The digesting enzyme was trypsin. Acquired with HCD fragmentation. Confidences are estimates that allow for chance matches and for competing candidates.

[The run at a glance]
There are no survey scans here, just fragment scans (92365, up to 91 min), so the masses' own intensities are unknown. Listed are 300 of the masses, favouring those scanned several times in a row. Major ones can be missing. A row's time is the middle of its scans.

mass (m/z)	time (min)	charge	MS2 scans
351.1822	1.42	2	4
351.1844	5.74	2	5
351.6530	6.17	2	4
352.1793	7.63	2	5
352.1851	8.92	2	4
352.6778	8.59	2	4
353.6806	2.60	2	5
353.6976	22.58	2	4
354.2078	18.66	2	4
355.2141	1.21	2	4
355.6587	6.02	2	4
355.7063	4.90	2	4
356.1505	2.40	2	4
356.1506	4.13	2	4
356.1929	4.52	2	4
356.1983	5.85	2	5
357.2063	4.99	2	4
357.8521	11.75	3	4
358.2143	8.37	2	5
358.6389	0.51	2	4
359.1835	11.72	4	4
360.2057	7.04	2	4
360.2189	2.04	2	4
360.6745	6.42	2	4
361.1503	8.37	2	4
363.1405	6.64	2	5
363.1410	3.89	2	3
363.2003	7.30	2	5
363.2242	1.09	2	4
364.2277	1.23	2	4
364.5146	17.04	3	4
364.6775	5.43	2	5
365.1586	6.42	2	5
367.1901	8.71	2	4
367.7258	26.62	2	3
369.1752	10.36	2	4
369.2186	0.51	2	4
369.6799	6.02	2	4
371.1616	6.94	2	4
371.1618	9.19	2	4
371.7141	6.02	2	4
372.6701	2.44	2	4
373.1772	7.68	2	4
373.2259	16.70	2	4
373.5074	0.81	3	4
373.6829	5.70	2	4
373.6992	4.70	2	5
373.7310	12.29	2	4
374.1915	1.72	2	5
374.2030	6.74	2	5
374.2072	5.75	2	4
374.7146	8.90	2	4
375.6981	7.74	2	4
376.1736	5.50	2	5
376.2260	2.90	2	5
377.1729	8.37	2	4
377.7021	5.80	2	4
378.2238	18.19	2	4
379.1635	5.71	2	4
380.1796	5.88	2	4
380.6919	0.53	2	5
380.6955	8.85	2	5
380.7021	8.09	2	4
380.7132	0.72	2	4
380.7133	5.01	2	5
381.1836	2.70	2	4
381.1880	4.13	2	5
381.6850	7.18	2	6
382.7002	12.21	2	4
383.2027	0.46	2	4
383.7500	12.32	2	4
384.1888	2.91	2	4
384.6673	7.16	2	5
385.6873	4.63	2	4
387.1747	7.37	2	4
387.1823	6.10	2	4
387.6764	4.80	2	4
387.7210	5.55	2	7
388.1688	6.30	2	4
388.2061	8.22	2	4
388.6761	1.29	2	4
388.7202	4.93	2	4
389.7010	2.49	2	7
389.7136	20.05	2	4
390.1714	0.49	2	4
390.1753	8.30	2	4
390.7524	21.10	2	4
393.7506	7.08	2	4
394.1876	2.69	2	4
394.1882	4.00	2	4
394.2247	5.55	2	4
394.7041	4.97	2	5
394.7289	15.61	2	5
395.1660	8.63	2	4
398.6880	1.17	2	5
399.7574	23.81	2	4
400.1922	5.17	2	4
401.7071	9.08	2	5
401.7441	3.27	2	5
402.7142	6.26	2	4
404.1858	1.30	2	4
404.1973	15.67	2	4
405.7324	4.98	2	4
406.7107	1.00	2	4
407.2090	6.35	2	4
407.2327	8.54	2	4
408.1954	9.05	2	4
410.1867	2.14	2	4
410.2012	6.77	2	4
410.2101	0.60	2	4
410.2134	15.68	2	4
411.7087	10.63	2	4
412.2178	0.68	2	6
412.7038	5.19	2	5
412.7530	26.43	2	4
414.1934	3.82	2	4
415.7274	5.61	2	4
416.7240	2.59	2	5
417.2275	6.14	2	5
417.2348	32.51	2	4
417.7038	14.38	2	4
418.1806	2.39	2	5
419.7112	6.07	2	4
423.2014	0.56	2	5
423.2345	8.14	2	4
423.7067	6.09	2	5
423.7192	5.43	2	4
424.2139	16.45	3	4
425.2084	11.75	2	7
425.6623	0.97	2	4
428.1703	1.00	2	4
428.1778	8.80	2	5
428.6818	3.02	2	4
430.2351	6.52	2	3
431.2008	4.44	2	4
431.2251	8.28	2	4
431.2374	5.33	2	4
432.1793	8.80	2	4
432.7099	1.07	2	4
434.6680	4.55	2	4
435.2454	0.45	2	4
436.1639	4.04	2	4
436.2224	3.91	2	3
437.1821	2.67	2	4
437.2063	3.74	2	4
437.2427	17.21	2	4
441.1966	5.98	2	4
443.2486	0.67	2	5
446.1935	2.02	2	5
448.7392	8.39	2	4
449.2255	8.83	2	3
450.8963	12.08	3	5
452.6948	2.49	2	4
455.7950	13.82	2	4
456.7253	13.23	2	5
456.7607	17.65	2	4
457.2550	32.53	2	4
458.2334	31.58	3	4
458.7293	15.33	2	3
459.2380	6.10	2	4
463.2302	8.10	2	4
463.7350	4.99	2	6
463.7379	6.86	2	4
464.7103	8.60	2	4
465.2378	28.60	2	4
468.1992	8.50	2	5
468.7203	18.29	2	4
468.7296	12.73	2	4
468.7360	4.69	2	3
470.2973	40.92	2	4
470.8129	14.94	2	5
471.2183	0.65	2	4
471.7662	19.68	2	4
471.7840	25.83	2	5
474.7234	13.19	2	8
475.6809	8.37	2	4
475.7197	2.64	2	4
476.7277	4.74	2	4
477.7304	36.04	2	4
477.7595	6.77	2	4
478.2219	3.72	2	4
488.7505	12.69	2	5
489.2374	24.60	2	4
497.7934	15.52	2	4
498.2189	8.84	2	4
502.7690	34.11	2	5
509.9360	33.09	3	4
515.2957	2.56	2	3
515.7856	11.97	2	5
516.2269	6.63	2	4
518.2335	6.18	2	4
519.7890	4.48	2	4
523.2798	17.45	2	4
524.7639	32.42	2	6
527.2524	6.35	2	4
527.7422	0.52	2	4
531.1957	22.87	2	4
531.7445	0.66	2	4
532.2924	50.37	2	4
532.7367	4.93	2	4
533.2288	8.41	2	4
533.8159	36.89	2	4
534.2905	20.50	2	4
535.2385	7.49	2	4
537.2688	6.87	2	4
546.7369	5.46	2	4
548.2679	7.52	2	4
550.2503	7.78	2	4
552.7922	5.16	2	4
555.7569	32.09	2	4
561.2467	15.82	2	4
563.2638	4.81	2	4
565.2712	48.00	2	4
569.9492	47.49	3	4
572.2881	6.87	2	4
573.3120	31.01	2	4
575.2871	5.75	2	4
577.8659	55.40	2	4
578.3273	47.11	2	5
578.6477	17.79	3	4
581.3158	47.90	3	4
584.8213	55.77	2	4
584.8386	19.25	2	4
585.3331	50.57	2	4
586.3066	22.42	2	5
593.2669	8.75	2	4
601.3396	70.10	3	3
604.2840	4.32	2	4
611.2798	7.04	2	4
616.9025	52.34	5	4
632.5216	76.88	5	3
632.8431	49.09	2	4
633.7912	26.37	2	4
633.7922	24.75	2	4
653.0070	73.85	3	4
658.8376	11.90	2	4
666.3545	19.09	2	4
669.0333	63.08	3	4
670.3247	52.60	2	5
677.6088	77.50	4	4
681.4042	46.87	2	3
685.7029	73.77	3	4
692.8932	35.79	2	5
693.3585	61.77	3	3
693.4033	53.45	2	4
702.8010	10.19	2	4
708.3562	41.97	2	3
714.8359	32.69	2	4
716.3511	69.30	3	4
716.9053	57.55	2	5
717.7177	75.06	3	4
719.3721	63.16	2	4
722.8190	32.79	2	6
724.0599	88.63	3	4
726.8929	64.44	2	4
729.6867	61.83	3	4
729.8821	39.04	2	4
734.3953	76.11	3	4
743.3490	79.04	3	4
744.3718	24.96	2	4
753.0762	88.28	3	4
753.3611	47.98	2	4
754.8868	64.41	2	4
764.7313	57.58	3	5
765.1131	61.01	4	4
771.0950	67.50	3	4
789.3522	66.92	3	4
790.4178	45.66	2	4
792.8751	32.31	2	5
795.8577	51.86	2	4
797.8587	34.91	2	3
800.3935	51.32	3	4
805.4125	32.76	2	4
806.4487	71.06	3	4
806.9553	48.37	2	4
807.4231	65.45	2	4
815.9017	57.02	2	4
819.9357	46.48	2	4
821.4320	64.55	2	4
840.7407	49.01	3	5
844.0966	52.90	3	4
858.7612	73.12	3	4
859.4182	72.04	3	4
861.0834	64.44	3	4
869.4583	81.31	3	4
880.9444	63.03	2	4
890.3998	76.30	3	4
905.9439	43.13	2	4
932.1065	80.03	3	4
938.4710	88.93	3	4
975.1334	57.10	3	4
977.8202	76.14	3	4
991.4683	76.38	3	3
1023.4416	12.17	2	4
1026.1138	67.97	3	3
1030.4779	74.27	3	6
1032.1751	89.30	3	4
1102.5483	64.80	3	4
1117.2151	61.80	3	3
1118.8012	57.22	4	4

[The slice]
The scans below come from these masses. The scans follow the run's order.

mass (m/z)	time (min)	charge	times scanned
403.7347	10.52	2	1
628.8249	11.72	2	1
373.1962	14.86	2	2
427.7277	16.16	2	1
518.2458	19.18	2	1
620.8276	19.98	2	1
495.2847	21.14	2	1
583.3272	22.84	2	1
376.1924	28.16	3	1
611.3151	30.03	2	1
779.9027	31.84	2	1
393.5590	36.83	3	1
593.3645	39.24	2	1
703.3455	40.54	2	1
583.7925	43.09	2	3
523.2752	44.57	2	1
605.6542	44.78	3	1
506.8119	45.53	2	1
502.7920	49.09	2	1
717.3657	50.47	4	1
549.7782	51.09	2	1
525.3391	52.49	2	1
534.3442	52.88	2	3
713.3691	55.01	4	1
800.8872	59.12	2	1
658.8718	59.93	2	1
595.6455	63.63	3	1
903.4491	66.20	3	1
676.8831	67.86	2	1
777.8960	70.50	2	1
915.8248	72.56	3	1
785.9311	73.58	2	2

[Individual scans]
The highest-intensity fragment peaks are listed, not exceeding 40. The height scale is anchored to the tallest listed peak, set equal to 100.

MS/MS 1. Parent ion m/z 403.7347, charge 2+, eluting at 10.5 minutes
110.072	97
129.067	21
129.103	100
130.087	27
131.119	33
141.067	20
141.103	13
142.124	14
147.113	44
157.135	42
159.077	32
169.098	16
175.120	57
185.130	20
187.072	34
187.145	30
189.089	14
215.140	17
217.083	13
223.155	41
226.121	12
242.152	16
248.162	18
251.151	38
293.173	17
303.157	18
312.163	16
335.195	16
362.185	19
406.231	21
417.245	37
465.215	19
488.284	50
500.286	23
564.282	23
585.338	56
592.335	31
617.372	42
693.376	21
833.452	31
Peak identities: 147.113 y1 +K | 248.162 y2 +T | 335.195 y3 +S | 406.231 y4 +A | 592.335 y6 +SV | 693.376 y7 +T | 215.140 b2 +LT | 129.103 y1-H2O | 130.087 y1-NH3 | 187.145 a2
Possible peptides:
- LTSVASTK: almost certain

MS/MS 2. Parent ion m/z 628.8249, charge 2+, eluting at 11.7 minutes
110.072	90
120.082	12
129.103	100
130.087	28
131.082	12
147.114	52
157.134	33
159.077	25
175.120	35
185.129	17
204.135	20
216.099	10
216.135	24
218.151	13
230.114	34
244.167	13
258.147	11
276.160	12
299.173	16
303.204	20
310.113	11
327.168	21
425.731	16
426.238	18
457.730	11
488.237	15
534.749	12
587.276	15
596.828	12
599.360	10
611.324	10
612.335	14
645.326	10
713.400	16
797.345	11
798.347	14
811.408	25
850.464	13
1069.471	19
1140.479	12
Peak identities: 147.114 y1 +K | 218.151 y2 +A | 457.730 y8²⁺ | 159.077 b2 +SA | 230.114 b3 +A | 129.103 y1-H2O | 130.087 y1-NH3 | 713.400 y7-CH4SO | 425.731 y8-CH4SO²⁺ | 131.082 a2 | 596.828 parent-CH4SO²⁺ | 299.173 int(INA) | 110.072 Imm-H
Possible peptides:
- SAALHM[+15.9949]NINAAK: highly likely

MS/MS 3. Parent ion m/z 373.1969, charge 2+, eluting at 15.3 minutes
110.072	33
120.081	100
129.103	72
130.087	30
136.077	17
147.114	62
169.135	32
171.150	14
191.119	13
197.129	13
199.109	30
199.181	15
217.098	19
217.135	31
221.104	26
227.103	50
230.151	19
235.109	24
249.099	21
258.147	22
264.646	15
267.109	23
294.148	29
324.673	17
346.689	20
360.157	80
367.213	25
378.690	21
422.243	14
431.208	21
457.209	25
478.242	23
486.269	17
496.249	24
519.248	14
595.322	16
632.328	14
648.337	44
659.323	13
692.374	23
Peak identities: nothing assigned
Possible peptides: unassigned

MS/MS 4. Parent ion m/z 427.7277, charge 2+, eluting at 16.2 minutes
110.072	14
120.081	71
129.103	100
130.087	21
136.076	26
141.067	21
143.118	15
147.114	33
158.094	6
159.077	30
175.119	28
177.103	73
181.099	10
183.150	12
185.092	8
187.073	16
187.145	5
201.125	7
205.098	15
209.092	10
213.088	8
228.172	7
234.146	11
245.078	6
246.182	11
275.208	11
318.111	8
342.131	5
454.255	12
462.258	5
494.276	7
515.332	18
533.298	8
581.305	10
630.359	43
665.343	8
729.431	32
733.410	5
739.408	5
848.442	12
Peak identities: 175.119 y1 +R | 454.255 y4 +AAH | 739.408 y7 +ATL | 187.073 b2 +DA | 158.094 y1-NH3 | 159.077 a2 | 110.072 Imm-H
Possible peptides:
- DATLAAHR: about even
- DAVMYKK: less likely

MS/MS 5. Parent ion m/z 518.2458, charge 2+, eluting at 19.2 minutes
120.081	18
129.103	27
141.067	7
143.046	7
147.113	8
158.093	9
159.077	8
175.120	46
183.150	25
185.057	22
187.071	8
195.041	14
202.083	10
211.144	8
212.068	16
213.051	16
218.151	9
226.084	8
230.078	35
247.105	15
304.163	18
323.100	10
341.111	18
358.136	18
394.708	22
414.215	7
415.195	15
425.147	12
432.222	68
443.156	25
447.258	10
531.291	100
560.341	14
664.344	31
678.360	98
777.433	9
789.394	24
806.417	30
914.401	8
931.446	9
Peak identities: 175.120 y1 +R | 304.163 y2 +E | 432.222 y3 +Q | 531.291 y4 +V | 678.360 y5 +F | 806.417 y6 +Q | 230.078 b2 +DN | 358.136 b3 +Q | 158.093 y1-NH3 | 414.215 y3-H2O | 415.195 y3-NH3 | 789.394 y6-NH3 | 394.708 y6-H2O²⁺ | 212.068 b2-H2O | 213.051 b2-NH3 | 341.111 b3-NH3 | 202.083 a2 | 120.081 Imm-F
Possible peptides:
- DNQFVQER: almost certain

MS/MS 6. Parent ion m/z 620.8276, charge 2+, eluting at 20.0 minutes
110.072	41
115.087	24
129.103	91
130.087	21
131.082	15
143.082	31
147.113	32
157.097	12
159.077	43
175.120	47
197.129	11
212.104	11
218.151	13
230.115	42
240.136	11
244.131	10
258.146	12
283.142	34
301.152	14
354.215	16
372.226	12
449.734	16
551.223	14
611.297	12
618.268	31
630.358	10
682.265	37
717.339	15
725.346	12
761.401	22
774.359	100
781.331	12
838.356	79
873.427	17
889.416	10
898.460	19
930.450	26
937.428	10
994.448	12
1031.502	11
Compared with scan 2, the neutral mass is about 15.99 Da lighter. Recurring here: that scan's b2, b3, y1 and y2. Shifted by that mass, divided by the ion's charge: that scan's y8²⁺ to 449.734.
Peak identities: 147.113 y1 +K | 218.151 y2 +A | 630.358 y6 | 761.401 y7 +M | 898.460 y8 +H | 449.734 y8²⁺ | 159.077 b2 +SA | 230.115 b3 +A | 611.297 b6 +LHM | 725.346 b7 +N | 129.103 y1-H2O | 130.087 y1-NH3 | 212.104 b3-H2O | 131.082 a2 | 110.072 Imm-H
Possible peptides:
- SAALHMNINAAK: almost certain

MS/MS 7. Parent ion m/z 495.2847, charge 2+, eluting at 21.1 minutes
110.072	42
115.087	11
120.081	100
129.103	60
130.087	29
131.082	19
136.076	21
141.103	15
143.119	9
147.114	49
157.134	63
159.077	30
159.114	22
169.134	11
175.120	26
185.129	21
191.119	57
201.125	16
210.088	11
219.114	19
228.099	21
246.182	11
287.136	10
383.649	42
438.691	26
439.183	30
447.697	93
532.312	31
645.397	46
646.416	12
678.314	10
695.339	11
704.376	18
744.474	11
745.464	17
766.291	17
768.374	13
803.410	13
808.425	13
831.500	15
Peak identities: 147.114 y1 +K | 246.182 y2 +V | 532.312 y5 +SQA | 645.397 y6 +L | 831.500 y8 +SV | 159.077 b2 +AS | 129.103 y1-H2O | 130.087 y1-NH3 | 228.099 b3-H2O | 131.082 a2 | 287.136 int(SQA)
Possible peptides:
- ASSVLSQAVK: about even
- ASSVISQAVK: about even

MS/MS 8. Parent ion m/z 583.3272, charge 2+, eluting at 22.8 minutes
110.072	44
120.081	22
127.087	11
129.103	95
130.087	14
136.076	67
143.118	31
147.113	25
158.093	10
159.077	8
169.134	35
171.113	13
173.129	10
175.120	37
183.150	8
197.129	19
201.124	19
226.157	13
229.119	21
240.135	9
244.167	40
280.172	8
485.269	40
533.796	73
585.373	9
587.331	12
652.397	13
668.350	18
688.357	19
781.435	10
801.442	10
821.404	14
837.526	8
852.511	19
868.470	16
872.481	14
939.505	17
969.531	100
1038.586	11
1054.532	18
Peak identities: 175.120 y1 +R | 688.357 y5 | 801.442 y6 +L | 872.481 y7 +A | 969.531 y8 +P | 485.269 y8²⁺ | 533.796 y9²⁺ +P | 197.129 b2 +VP | 158.093 y1-NH3 | 169.134 a2 | 110.072 Imm-H | 120.081 Imm-F
Possible peptides:
- VPPALHQFTR: almost certain

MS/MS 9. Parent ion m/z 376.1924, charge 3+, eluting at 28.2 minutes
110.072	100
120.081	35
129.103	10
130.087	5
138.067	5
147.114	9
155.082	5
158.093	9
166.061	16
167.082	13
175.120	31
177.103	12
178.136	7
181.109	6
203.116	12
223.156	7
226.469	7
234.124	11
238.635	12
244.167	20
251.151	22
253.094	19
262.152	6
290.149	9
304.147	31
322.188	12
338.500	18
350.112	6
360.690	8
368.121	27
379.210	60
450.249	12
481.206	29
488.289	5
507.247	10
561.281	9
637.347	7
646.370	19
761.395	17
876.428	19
Peak identities: 175.120 y1 +R | 322.188 y2 +F | 379.210 y3 +G | 450.249 y4 +A | 646.370 y6 +LT[-18.0106] | 761.395 y7 +D | 876.428 y8 +D | 507.247 y9²⁺ +H | 338.500 y9³⁺ | 251.151 b2 +LH | 481.206 b4 +DD | 158.093 y1-NH3 | 223.156 a2 | 155.082 int(T[-18.0106]A) | 253.094 int(HD) | 368.121 int(HDD) | 110.072 Imm-H | 120.081 Imm-F
Possible peptides:
- LHDDLT[-18.0106]AGFR: highly likely

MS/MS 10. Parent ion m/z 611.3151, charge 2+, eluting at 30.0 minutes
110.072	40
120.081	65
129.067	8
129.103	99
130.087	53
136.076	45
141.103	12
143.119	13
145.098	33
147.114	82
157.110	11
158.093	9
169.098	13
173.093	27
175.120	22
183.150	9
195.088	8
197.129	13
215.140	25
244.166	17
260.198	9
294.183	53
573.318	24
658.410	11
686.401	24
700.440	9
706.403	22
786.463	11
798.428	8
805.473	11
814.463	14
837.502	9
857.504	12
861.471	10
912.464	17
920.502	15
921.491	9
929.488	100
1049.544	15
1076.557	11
Peak identities: 147.114 y1 +K | 706.403 y6 | 805.473 y7 +V | 920.502 y8 +D | 1049.544 y9 +E | 173.093 b2 +TA | 129.103 y1-H2O | 130.087 y1-NH3 | 145.098 a2 | 120.081 Imm-F
Possible peptides:
- TAEDVNAAFRK: almost certain

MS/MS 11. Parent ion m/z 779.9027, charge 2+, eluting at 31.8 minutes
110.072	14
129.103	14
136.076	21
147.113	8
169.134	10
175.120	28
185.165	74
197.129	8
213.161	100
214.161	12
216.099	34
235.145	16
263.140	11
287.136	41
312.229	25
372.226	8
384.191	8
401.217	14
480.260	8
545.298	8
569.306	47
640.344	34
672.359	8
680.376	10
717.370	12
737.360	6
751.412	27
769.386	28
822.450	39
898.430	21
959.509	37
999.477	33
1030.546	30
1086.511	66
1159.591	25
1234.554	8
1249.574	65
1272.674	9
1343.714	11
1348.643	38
Peak identities: 175.120 y1 +R | 680.376 y6 | 751.412 y7 +A | 822.450 y8 +A | 959.509 y9 +H | 480.260 y9²⁺ | 1030.546 y10 +A | 1159.591 y11 +E | 1272.674 y12 +L | 1343.714 y13 +A | 672.359 y13²⁺ | 216.099 b2 +SQ | 287.136 b3 +A | 737.360 b7 | 110.072 Imm-H
Possible peptides:
- SQALEAHAASFASLR: about even
- SQALEAHAASFASIR: about even

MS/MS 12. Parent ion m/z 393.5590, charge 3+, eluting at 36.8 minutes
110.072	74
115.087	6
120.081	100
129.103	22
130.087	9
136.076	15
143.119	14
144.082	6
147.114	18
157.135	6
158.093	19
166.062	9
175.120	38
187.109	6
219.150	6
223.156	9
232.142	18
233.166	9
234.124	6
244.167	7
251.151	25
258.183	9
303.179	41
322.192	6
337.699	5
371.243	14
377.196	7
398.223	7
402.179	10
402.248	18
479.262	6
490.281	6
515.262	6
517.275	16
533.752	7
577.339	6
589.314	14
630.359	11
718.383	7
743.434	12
Peak identities: 175.120 y1 +R | 232.142 y2 +G | 303.179 y3 +A | 402.248 y4 +V | 517.275 y5 +D | 630.359 y6 +L | 158.093 a2 | 322.192 int(ALH) | 479.262 int(HLLD) | 110.072 Imm-H
Possible peptides:
- NALHLLDVAGR: almost certain

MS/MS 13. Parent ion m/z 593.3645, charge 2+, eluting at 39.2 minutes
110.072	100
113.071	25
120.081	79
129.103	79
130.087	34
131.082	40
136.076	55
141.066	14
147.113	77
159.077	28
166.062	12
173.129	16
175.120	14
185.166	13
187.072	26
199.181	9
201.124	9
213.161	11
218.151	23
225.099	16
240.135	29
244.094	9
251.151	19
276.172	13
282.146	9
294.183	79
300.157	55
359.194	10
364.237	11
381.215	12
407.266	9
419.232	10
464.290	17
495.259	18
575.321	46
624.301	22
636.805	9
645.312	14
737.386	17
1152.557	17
Peak identities: 147.113 y1 +K | 129.103 y1-H2O | 130.087 y1-NH3
Possible peptides:
- QSVAVGAVIITK: less likely
- GTLILPPLSFK: less likely

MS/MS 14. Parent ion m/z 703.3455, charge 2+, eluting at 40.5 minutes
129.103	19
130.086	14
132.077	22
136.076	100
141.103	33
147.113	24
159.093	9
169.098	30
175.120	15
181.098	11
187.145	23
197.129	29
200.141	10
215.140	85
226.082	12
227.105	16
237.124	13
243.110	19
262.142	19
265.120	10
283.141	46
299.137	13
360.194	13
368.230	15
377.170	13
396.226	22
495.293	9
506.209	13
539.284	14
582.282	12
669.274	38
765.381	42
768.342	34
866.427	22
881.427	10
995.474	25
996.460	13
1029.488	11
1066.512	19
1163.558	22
Peak identities: 147.113 y1 +K | 262.142 y2 +D | 377.170 y3 +D | 506.209 y4 +E | 669.274 y5 +Y | 768.342 y6 +V | 881.427 y7 +I | 995.474 y8 +N | 1066.512 y9 +A | 1163.558 y10 +P | 582.282 y10²⁺ | 129.103 y1-H2O | 130.086 y1-NH3 | 215.140 a2 | 141.103 int(PA-CO) | 169.098 int(PA) | 283.141 int(PAN) | 396.226 int(IPAN) | 495.293 int(PANIV) | 136.076 Imm-Y
Possible peptides:
- EIPANIVYEDDK: almost certain
Probably mixed in: LTYYTPEYQTK, 2+, precursor 703.84. Ions: 539.284 y4 | 765.381 y6 | 866.427 y7 | 1029.488 y8

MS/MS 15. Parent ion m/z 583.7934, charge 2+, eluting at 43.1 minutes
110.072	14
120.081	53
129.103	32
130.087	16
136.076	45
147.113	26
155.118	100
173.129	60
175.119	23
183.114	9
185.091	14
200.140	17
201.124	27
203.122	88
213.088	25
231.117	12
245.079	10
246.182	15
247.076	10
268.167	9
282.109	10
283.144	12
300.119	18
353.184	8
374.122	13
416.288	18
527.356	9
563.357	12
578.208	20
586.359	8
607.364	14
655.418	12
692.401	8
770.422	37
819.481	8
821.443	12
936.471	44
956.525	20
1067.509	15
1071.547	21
Peak identities: 147.113 y1 +K | 246.182 y2 +V | 416.288 y4 +GI | 563.357 y5 +F | 692.401 y6 +E | 821.443 y7 +E | 936.471 y8 +D | 1067.509 y9 +M | 231.117 b2 +VM | 129.103 y1-H2O | 130.087 y1-NH3 | 203.122 a2 | 374.122 int(DEE) | 120.081 Imm-F
Possible peptides:
- VMDEEFGIVK: almost certain

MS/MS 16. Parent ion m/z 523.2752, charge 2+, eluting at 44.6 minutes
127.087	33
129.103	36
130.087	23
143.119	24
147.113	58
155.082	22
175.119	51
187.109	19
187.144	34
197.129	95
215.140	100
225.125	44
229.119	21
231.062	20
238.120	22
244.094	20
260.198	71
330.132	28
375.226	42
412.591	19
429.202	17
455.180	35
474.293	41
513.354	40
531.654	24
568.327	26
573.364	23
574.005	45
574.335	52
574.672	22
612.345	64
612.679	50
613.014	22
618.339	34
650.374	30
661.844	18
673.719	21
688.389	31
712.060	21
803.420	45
Peak identities: 147.113 y1 +K | 260.198 y2 +L | 375.226 y3 +D | 474.293 y4 +V | 573.364 y5 +V | 688.389 y6 +D | 803.420 y7 +D | 129.103 y1-H2O | 130.087 y1-NH3 | 225.125 b2-H2O | 455.180 b4-H2O | 215.140 a2 | 330.132 int(DDV) | 429.202 int(DDVV)
Possible peptides:
- ELDDVVDLK: almost certain

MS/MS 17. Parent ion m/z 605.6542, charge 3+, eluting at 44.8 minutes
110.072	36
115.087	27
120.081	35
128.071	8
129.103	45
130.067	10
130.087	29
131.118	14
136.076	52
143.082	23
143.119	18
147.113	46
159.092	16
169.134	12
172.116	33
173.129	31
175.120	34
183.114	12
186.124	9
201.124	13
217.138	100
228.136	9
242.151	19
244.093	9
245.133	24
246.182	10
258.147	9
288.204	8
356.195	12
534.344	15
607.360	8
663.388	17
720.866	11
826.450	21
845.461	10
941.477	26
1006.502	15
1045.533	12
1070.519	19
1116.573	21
Peak identities: 147.113 y1 +K | 246.182 y2 +V | 173.129 y3²⁺ +V | 845.461 y7 | 1045.533 y9 +AE | 1116.573 y10 +A | 245.133 b2 +MI | 129.103 y1-H2O | 130.087 y1-NH3 | 720.866 y13-NH3²⁺ | 217.138 a2 | 115.087 int(AA-CO) | 143.082 int(AA) | 242.151 int(LQ) | 356.195 int(LQN) | 110.072 Imm-H | 120.081 Imm-F
Possible peptides:
- MILQNVAAEHSFEVVK: highly likely

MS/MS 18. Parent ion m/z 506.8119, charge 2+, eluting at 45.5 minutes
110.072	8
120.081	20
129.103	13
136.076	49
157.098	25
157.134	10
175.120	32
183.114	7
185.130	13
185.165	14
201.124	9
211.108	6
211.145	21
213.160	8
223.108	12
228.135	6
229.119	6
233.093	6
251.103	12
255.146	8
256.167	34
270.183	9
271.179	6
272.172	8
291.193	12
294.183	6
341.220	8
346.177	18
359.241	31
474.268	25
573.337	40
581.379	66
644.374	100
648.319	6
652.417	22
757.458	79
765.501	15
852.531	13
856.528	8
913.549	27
Peak identities: 175.120 y1 +R | 359.241 y3 +AL | 474.268 y4 +D | 573.337 y5 +V | 644.374 y6 +A | 757.458 y7 +L | 856.528 y8 +V | 913.549 y9 +G | 157.098 b2 +VG | 256.167 b3 +V | 271.179 y2-NH3 | 129.103 a2 | 157.134 int(LA-CO) | 185.130 int(LA) | 185.165 int(VL-CO) | 213.160 int(VL) | 270.183 int(GVL) | 341.220 int(GVLA)
Possible peptides:
- VGVLAVDALR: almost certain

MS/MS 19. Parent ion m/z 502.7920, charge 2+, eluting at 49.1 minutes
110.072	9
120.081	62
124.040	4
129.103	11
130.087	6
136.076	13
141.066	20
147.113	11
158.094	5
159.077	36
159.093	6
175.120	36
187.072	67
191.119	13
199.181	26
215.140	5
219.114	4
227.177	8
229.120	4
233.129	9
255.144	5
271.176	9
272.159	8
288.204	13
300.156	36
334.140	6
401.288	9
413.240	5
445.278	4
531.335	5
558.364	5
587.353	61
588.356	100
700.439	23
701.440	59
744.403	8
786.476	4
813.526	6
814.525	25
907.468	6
Peak identities: 147.113 y1 +K | 445.278 y4 +IQG | 558.364 y5 +L | 786.476 y7 +DL | 219.114 b2 +AF | 334.140 b3 +D | 129.103 y1-H2O | 130.087 y1-NH3 | 191.119 a2 | 120.081 Imm-F
Possible peptides:
- AFDLLIQGK: more likely than not

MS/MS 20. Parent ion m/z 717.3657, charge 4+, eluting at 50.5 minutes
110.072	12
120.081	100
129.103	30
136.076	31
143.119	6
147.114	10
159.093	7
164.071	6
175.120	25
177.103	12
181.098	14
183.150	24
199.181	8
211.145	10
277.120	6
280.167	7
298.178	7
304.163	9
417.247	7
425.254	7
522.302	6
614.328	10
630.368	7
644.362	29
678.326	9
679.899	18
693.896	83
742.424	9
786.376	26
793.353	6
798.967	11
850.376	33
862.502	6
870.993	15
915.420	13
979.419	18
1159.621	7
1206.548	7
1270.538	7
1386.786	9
Peak identities: 175.120 y1 +R | 304.163 y2 +E | 417.247 y3 +I | 678.326 y5 +NM[+15.9949] | 793.353 y6 +D | 850.376 y7 +G | 979.419 y8 +E | 1270.538 y11 +SGF | 522.302 b9²⁺ | 644.362 b11²⁺ +PF | 1386.786 b12 +V | 693.896 b12²⁺ | 742.424 b13²⁺ +P | 798.967 b14²⁺ +I | 870.993 b16²⁺ +SG | 614.328 y5-CH4SO | 786.376 y7-CH4SO | 915.420 y8-CH4SO | 1206.548 y11-CH4SO | 211.145 b2-NH3 | 277.120 int(FE) | 280.167 int(PIS-H2O) | 298.178 int(PIS) | 120.081 Imm-F | 136.076 Imm-Y
Possible peptides:
- KVGYNPDK[+42.0470]VPFVPISGFEGDNM[+15.9949]IER: more likely than not

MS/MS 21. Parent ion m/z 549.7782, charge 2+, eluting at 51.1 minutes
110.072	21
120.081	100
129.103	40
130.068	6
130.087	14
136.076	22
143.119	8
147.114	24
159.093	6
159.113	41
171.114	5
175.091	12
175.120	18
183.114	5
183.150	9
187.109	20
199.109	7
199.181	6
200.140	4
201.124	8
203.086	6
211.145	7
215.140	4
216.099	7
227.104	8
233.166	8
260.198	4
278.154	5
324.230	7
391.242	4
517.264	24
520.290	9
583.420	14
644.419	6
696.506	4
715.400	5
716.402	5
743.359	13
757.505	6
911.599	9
Peak identities: 147.114 y1 +K | 278.154 y2 +M | 391.242 y3 +I | 203.086 b2 +MA | 129.103 y1-H2O | 130.087 y1-NH3 | 175.091 a2 | 120.081 Imm-F
Possible peptides:
- MAMQFVIMK: almost certain

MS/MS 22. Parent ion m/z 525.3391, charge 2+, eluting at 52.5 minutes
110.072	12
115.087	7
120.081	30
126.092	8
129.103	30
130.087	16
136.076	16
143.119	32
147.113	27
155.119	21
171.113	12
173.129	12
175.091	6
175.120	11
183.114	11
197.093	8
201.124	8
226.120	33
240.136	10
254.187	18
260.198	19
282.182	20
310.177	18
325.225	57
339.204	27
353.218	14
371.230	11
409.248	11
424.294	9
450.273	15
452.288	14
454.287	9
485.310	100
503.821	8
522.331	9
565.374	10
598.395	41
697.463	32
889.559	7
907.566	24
Peak identities: 147.113 y1 +K | 260.198 y2 +L | 485.310 y4 +PQ | 598.395 y5 +L | 697.463 y6 +V | 171.113 b2 +AV | 240.136 b3 +S[-18.0106] | 353.218 b4 +L | 452.288 b5 +V | 565.374 b6 +L | 129.103 y1-H2O | 130.087 y1-NH3 | 371.230 y3-NH3 | 143.119 a2 | 325.225 a4 | 424.294 a5 | 155.119 int(S[-18.0106]L-CO) | 183.114 int(S[-18.0106]L) | 226.120 int(PQ) | 282.182 int(VS[-18.0106]L) | 339.204 int(LPQ)
Possible peptides:
- AVS[-18.0106]LVLPQLK: highly likely

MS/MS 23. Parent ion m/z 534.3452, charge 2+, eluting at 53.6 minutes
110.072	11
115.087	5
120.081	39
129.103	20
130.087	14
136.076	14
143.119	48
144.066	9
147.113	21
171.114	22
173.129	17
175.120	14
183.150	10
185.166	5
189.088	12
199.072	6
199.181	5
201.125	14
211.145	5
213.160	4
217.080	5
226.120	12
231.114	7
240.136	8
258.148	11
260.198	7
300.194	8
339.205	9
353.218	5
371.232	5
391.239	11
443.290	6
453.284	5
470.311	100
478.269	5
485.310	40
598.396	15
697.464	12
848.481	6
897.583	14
Relative to scan 22, this peptide measures about 18.01 Da heavier. Recurring here: that scan's b2, y1, y2, y4, y5 and y6. Shifted by that mass: that scan's b3 to 258.148, b4 to 371.232.
Peak identities: 147.113 y1 +K | 260.198 y2 +L | 485.310 y4 +PQ | 598.396 y5 +L | 697.464 y6 +V | 897.583 y8 +SL | 171.114 b2 +AV | 258.148 b3 +S | 371.232 b4 +L | 129.103 y1-H2O | 130.087 y1-NH3 | 240.136 b3-H2O | 353.218 b4-H2O | 143.119 a2 | 300.194 int(VSL) | 339.205 int(LPQ)
Possible peptides:
- AVSLVLPQLK: almost certain

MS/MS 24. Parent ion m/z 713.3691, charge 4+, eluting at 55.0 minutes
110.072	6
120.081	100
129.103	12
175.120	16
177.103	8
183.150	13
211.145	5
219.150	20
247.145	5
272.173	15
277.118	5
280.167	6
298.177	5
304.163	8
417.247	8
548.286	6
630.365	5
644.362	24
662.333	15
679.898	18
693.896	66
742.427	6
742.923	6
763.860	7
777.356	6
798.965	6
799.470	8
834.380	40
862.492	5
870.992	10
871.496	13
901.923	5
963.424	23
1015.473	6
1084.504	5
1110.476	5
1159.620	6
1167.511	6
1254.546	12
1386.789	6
Peak identities: 175.120 y1 +R | 304.163 y2 +E | 417.247 y3 +I | 548.286 y4 +M | 662.333 y5 +N | 777.356 y6 +D | 834.380 y7 +G | 963.424 y8 +E | 1167.511 y10 +GF | 1254.546 y11 +S | 644.362 b11²⁺ | 1386.789 b12 +V | 693.896 b12²⁺ | 742.427 b13²⁺ +P | 798.965 b14²⁺ +I | 870.992 b16²⁺ +SG | 211.145 b2-NH3 | 219.150 int(FV-CO) | 247.145 int(FV) | 277.118 int(FE) | 280.167 int(PIS-H2O) | 298.177 int(PIS) | 120.081 Imm-F | 742.923 b13²⁺ isotope | 799.470 b14²⁺ isotope | 871.496 b16²⁺ isotope
Possible peptides:
- KVGYNPDK[+42.0470]VPFVPISGFEGDNMIER: more likely than not

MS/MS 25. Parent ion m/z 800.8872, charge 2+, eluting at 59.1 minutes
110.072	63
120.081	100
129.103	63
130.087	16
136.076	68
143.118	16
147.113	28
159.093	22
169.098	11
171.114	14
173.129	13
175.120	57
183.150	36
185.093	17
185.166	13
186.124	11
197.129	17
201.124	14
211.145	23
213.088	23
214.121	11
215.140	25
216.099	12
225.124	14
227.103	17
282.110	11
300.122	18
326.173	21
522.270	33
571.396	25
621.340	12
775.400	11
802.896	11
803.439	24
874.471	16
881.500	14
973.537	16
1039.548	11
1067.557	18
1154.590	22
Peak identities: 175.120 y1 +R | 522.270 y4 +PSY | 621.340 y5 +V | 881.500 y7 +FL | 1067.557 y9 +GE | 1154.590 y10 +S | 213.088 b2 +PD | 300.122 b3 +S | 282.110 b3-H2O | 185.093 a2 | 197.129 int(VP) | 120.081 Imm-F | 136.076 Imm-Y
Possible peptides:
- PDSFSGEFLVPSYR: almost certain

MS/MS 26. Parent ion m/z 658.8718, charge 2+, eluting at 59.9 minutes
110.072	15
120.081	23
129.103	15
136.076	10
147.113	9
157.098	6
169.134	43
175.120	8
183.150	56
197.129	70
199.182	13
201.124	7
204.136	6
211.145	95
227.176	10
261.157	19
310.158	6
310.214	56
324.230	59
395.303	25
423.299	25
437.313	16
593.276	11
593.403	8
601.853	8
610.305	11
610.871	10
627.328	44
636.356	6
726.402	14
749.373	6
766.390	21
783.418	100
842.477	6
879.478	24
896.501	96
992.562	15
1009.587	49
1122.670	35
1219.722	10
Peak identities: 147.113 y1 +K | 261.157 y2 +N | 157.098 b2 +VG | 129.103 a2 | 120.081 Imm-F
Possible peptides:
- VGVPNMVVFLNK: less likely
- FIFDRISKYK: less likely

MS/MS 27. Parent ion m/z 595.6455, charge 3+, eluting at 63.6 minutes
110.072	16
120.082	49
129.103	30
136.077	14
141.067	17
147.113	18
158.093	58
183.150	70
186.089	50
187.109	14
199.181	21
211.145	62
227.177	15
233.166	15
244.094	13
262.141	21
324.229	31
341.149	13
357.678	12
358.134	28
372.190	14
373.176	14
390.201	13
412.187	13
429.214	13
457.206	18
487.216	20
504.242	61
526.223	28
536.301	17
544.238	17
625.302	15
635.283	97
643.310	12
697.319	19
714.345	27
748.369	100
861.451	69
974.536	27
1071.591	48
Peak identities: 147.113 y1 +K | 262.141 y2 +D | 390.201 y3 +Q | 504.242 y4 +N | 635.283 y5 +M | 748.369 y6 +L | 861.451 y7 +L | 974.536 y8 +L | 1071.591 y9 +P | 536.301 y9²⁺ | 186.089 b2 +NA | 358.134 b4 +DG | 457.206 b5 +V | 544.238 b6 +S | 643.310 b7 +V | 714.345 b8 +A | 129.103 y1-H2O | 372.190 y3-H2O | 373.176 y3-NH3 | 487.216 y4-NH3 | 526.223 b6-H2O | 625.302 b7-H2O | 697.319 b8-NH3 | 158.093 a2 | 429.214 a5 | 183.150 int(PL-CO) | 187.109 int(VS) | 199.181 int(LL-CO) | 211.145 int(PL) | 227.177 int(LL) | 244.094 int(QD) | 324.229 int(PLL)
Possible peptides:
- NADGVSVAPLLLMNQDK: almost certain

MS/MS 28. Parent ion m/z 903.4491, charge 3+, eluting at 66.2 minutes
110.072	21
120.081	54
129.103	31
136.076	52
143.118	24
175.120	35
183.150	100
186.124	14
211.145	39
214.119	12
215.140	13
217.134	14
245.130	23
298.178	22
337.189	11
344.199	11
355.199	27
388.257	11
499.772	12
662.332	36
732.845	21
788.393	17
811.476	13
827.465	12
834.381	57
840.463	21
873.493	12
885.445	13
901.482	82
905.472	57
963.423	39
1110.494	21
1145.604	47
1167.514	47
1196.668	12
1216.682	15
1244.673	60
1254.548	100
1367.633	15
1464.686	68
Peak identities: 175.120 y1 +R | 662.332 y5 | 834.381 y7 +GD | 963.423 y8 +E | 1110.494 y9 +F | 1167.514 y10 +G | 1254.548 y11 +S | 1367.633 y12 +I | 1464.686 y13 +P | 732.845 y13²⁺ | 788.393 b7 | 901.482 b8 +I | 499.772 b9²⁺ +P | 1145.604 b10 +F | 1244.673 b11 +V | 129.103 a2 | 1216.682 a11 | 183.150 int(IP-CO) | 211.145 int(IP) | 217.134 int(PF-CO) | 245.130 int(PF) | 298.178 int(PIS) | 344.199 int(PFV) | 355.199 int(PD[+14.0157]K) | 120.081 Imm-F | 136.076 Imm-Y
Possible peptides:
- VGYNPD[+14.0157]KIPFVPISGFEGDNMIER: more likely than not
- VGYNPDK[+14.0157]IPFVPISGFEGDNMIER: less likely

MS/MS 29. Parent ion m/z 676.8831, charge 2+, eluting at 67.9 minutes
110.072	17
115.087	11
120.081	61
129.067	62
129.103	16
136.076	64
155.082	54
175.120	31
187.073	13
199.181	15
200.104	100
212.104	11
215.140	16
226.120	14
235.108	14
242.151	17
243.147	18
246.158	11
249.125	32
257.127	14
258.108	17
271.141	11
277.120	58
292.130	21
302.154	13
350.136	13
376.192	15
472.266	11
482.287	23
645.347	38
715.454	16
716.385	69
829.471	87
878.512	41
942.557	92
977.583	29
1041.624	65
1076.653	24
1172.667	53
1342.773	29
Peak identities: 175.120 y1 +R | 715.454 y6 | 878.512 y7 +Y | 977.583 y8 +V | 1076.653 y9 +V | 277.120 b2 +FE | 376.192 b3 +V | 249.125 a2 | 120.081 Imm-F | 136.076 Imm-Y
Possible peptides:
- FEVVYNLLSIR: almost certain

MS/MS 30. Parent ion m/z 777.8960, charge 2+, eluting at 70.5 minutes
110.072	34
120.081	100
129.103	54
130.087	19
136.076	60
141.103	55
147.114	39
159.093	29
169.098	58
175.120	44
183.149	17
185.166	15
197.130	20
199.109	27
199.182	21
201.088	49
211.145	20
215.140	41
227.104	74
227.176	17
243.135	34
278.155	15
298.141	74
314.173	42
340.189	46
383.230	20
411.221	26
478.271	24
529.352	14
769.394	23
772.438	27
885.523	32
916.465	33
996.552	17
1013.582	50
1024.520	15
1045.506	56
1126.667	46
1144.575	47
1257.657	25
Peak identities: 147.114 y1 +K | 278.155 y2 +M | 478.271 y4 +SL | 769.394 y6 +YQ | 916.465 y7 +F | 1045.506 y8 +E | 1144.575 y9 +V | 1257.657 y10 +L | 169.098 b2 +AP | 298.141 b3 +E | 411.221 b4 +L | 129.103 y1-H2O | 130.087 y1-NH3 | 141.103 a2 | 383.230 a4 | 199.109 int(PE-CO) | 215.140 int(EL-CO) | 227.104 int(PE) | 243.135 int(EL) | 340.189 int(PEL) | 120.081 Imm-F | 136.076 Imm-Y
Possible peptides:
- APELVEFYQSLMK: almost certain

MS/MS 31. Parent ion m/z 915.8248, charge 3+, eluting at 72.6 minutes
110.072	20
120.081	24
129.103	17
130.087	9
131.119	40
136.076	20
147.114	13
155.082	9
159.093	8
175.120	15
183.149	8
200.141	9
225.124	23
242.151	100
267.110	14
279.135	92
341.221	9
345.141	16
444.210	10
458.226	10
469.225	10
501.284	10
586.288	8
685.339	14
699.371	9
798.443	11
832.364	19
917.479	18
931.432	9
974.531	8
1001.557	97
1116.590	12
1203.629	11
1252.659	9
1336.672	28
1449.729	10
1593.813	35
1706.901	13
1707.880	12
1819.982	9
Peak identities: 147.114 y1 +K | 1001.557 y9 | 501.284 y9²⁺ | 1116.590 y10 +D | 1336.672 y12 +GY | 1593.813 y15 +GSL | 1706.901 y16 +L | 1819.982 y17 +L | 974.531 y18²⁺ +Q | 1252.659 y24²⁺ | 242.151 b2 +IQ | 341.221 b3 +V | 798.443 b8 | 129.103 y1-H2O | 130.087 y1-NH3 | 225.124 b2-NH3 | 345.141 int(SDAA) | 136.076 Imm-Y
Possible peptides:
- IQVSDAAIQLLGSLGYDPNYGARPVK: highly likely

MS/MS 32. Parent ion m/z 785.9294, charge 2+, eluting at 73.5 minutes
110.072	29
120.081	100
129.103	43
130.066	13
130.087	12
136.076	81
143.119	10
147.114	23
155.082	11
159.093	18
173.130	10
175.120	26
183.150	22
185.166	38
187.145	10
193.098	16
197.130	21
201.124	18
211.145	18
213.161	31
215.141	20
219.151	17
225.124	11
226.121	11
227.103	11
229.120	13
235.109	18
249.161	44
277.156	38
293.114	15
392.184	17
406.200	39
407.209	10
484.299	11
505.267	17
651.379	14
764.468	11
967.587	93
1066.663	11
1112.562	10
Peak identities: 147.114 y1 +K | 1112.562 y9 | 213.161 b2 +VI | 129.103 y1-H2O | 130.087 y1-NH3 | 201.124 y2-NH3 | 185.166 a2 | 120.081 Imm-F | 136.076 Imm-Y
Possible peptides:
- VIFVDYQFLDIAK: highly likely

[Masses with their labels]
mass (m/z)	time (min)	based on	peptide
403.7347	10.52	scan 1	LTSVASTK
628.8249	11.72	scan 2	SAALHM[+15.9949]NINAAK
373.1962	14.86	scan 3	unlabelled
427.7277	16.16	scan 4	DATLAAHR (uncertain)
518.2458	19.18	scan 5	DNQFVQER
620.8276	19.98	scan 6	SAALHMNINAAK
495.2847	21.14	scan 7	ASSVLSQAVK (I or L uncertain)
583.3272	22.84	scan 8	VPPALHQFTR
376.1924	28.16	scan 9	LHDDLT[-18.0106]AGFR
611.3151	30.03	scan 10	TAEDVNAAFRK
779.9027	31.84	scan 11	SQALEAHAASFASLR (I or L uncertain)
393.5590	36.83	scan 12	NALHLLDVAGR
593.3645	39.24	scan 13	QSVAVGAVIITK (only a guess)
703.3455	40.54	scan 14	EIPANIVYEDDK
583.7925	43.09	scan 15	VMDEEFGIVK
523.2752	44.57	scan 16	ELDDVVDLK
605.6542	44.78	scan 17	MILQNVAAEHSFEVVK
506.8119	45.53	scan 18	VGVLAVDALR
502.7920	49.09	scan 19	AFDLLIQGK (uncertain)
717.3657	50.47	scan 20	KVGYNPDK[+42.0470]VPFVPISGFEGDNM[+15.9949]IER (uncertain)
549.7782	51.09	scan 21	MAMQFVIMK
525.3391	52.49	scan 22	AVS[-18.0106]LVLPQLK
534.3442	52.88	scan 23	AVSLVLPQLK
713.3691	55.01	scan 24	KVGYNPDK[+42.0470]VPFVPISGFEGDNMIER (uncertain)
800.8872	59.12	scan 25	PDSFSGEFLVPSYR
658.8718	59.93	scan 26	VGVPNMVVFLNK (only a guess)
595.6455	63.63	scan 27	NADGVSVAPLLLMNQDK
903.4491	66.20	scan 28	VGYNPD[+14.0157]KIPFVPISGFEGDNMIER (site uncertain)
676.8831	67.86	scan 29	FEVVYNLLSIR
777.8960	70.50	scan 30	APELVEFYQSLMK
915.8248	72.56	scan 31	IQVSDAAIQLLGSLGYDPNYGARPVK
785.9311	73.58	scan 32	VIFVDYQFLDIAK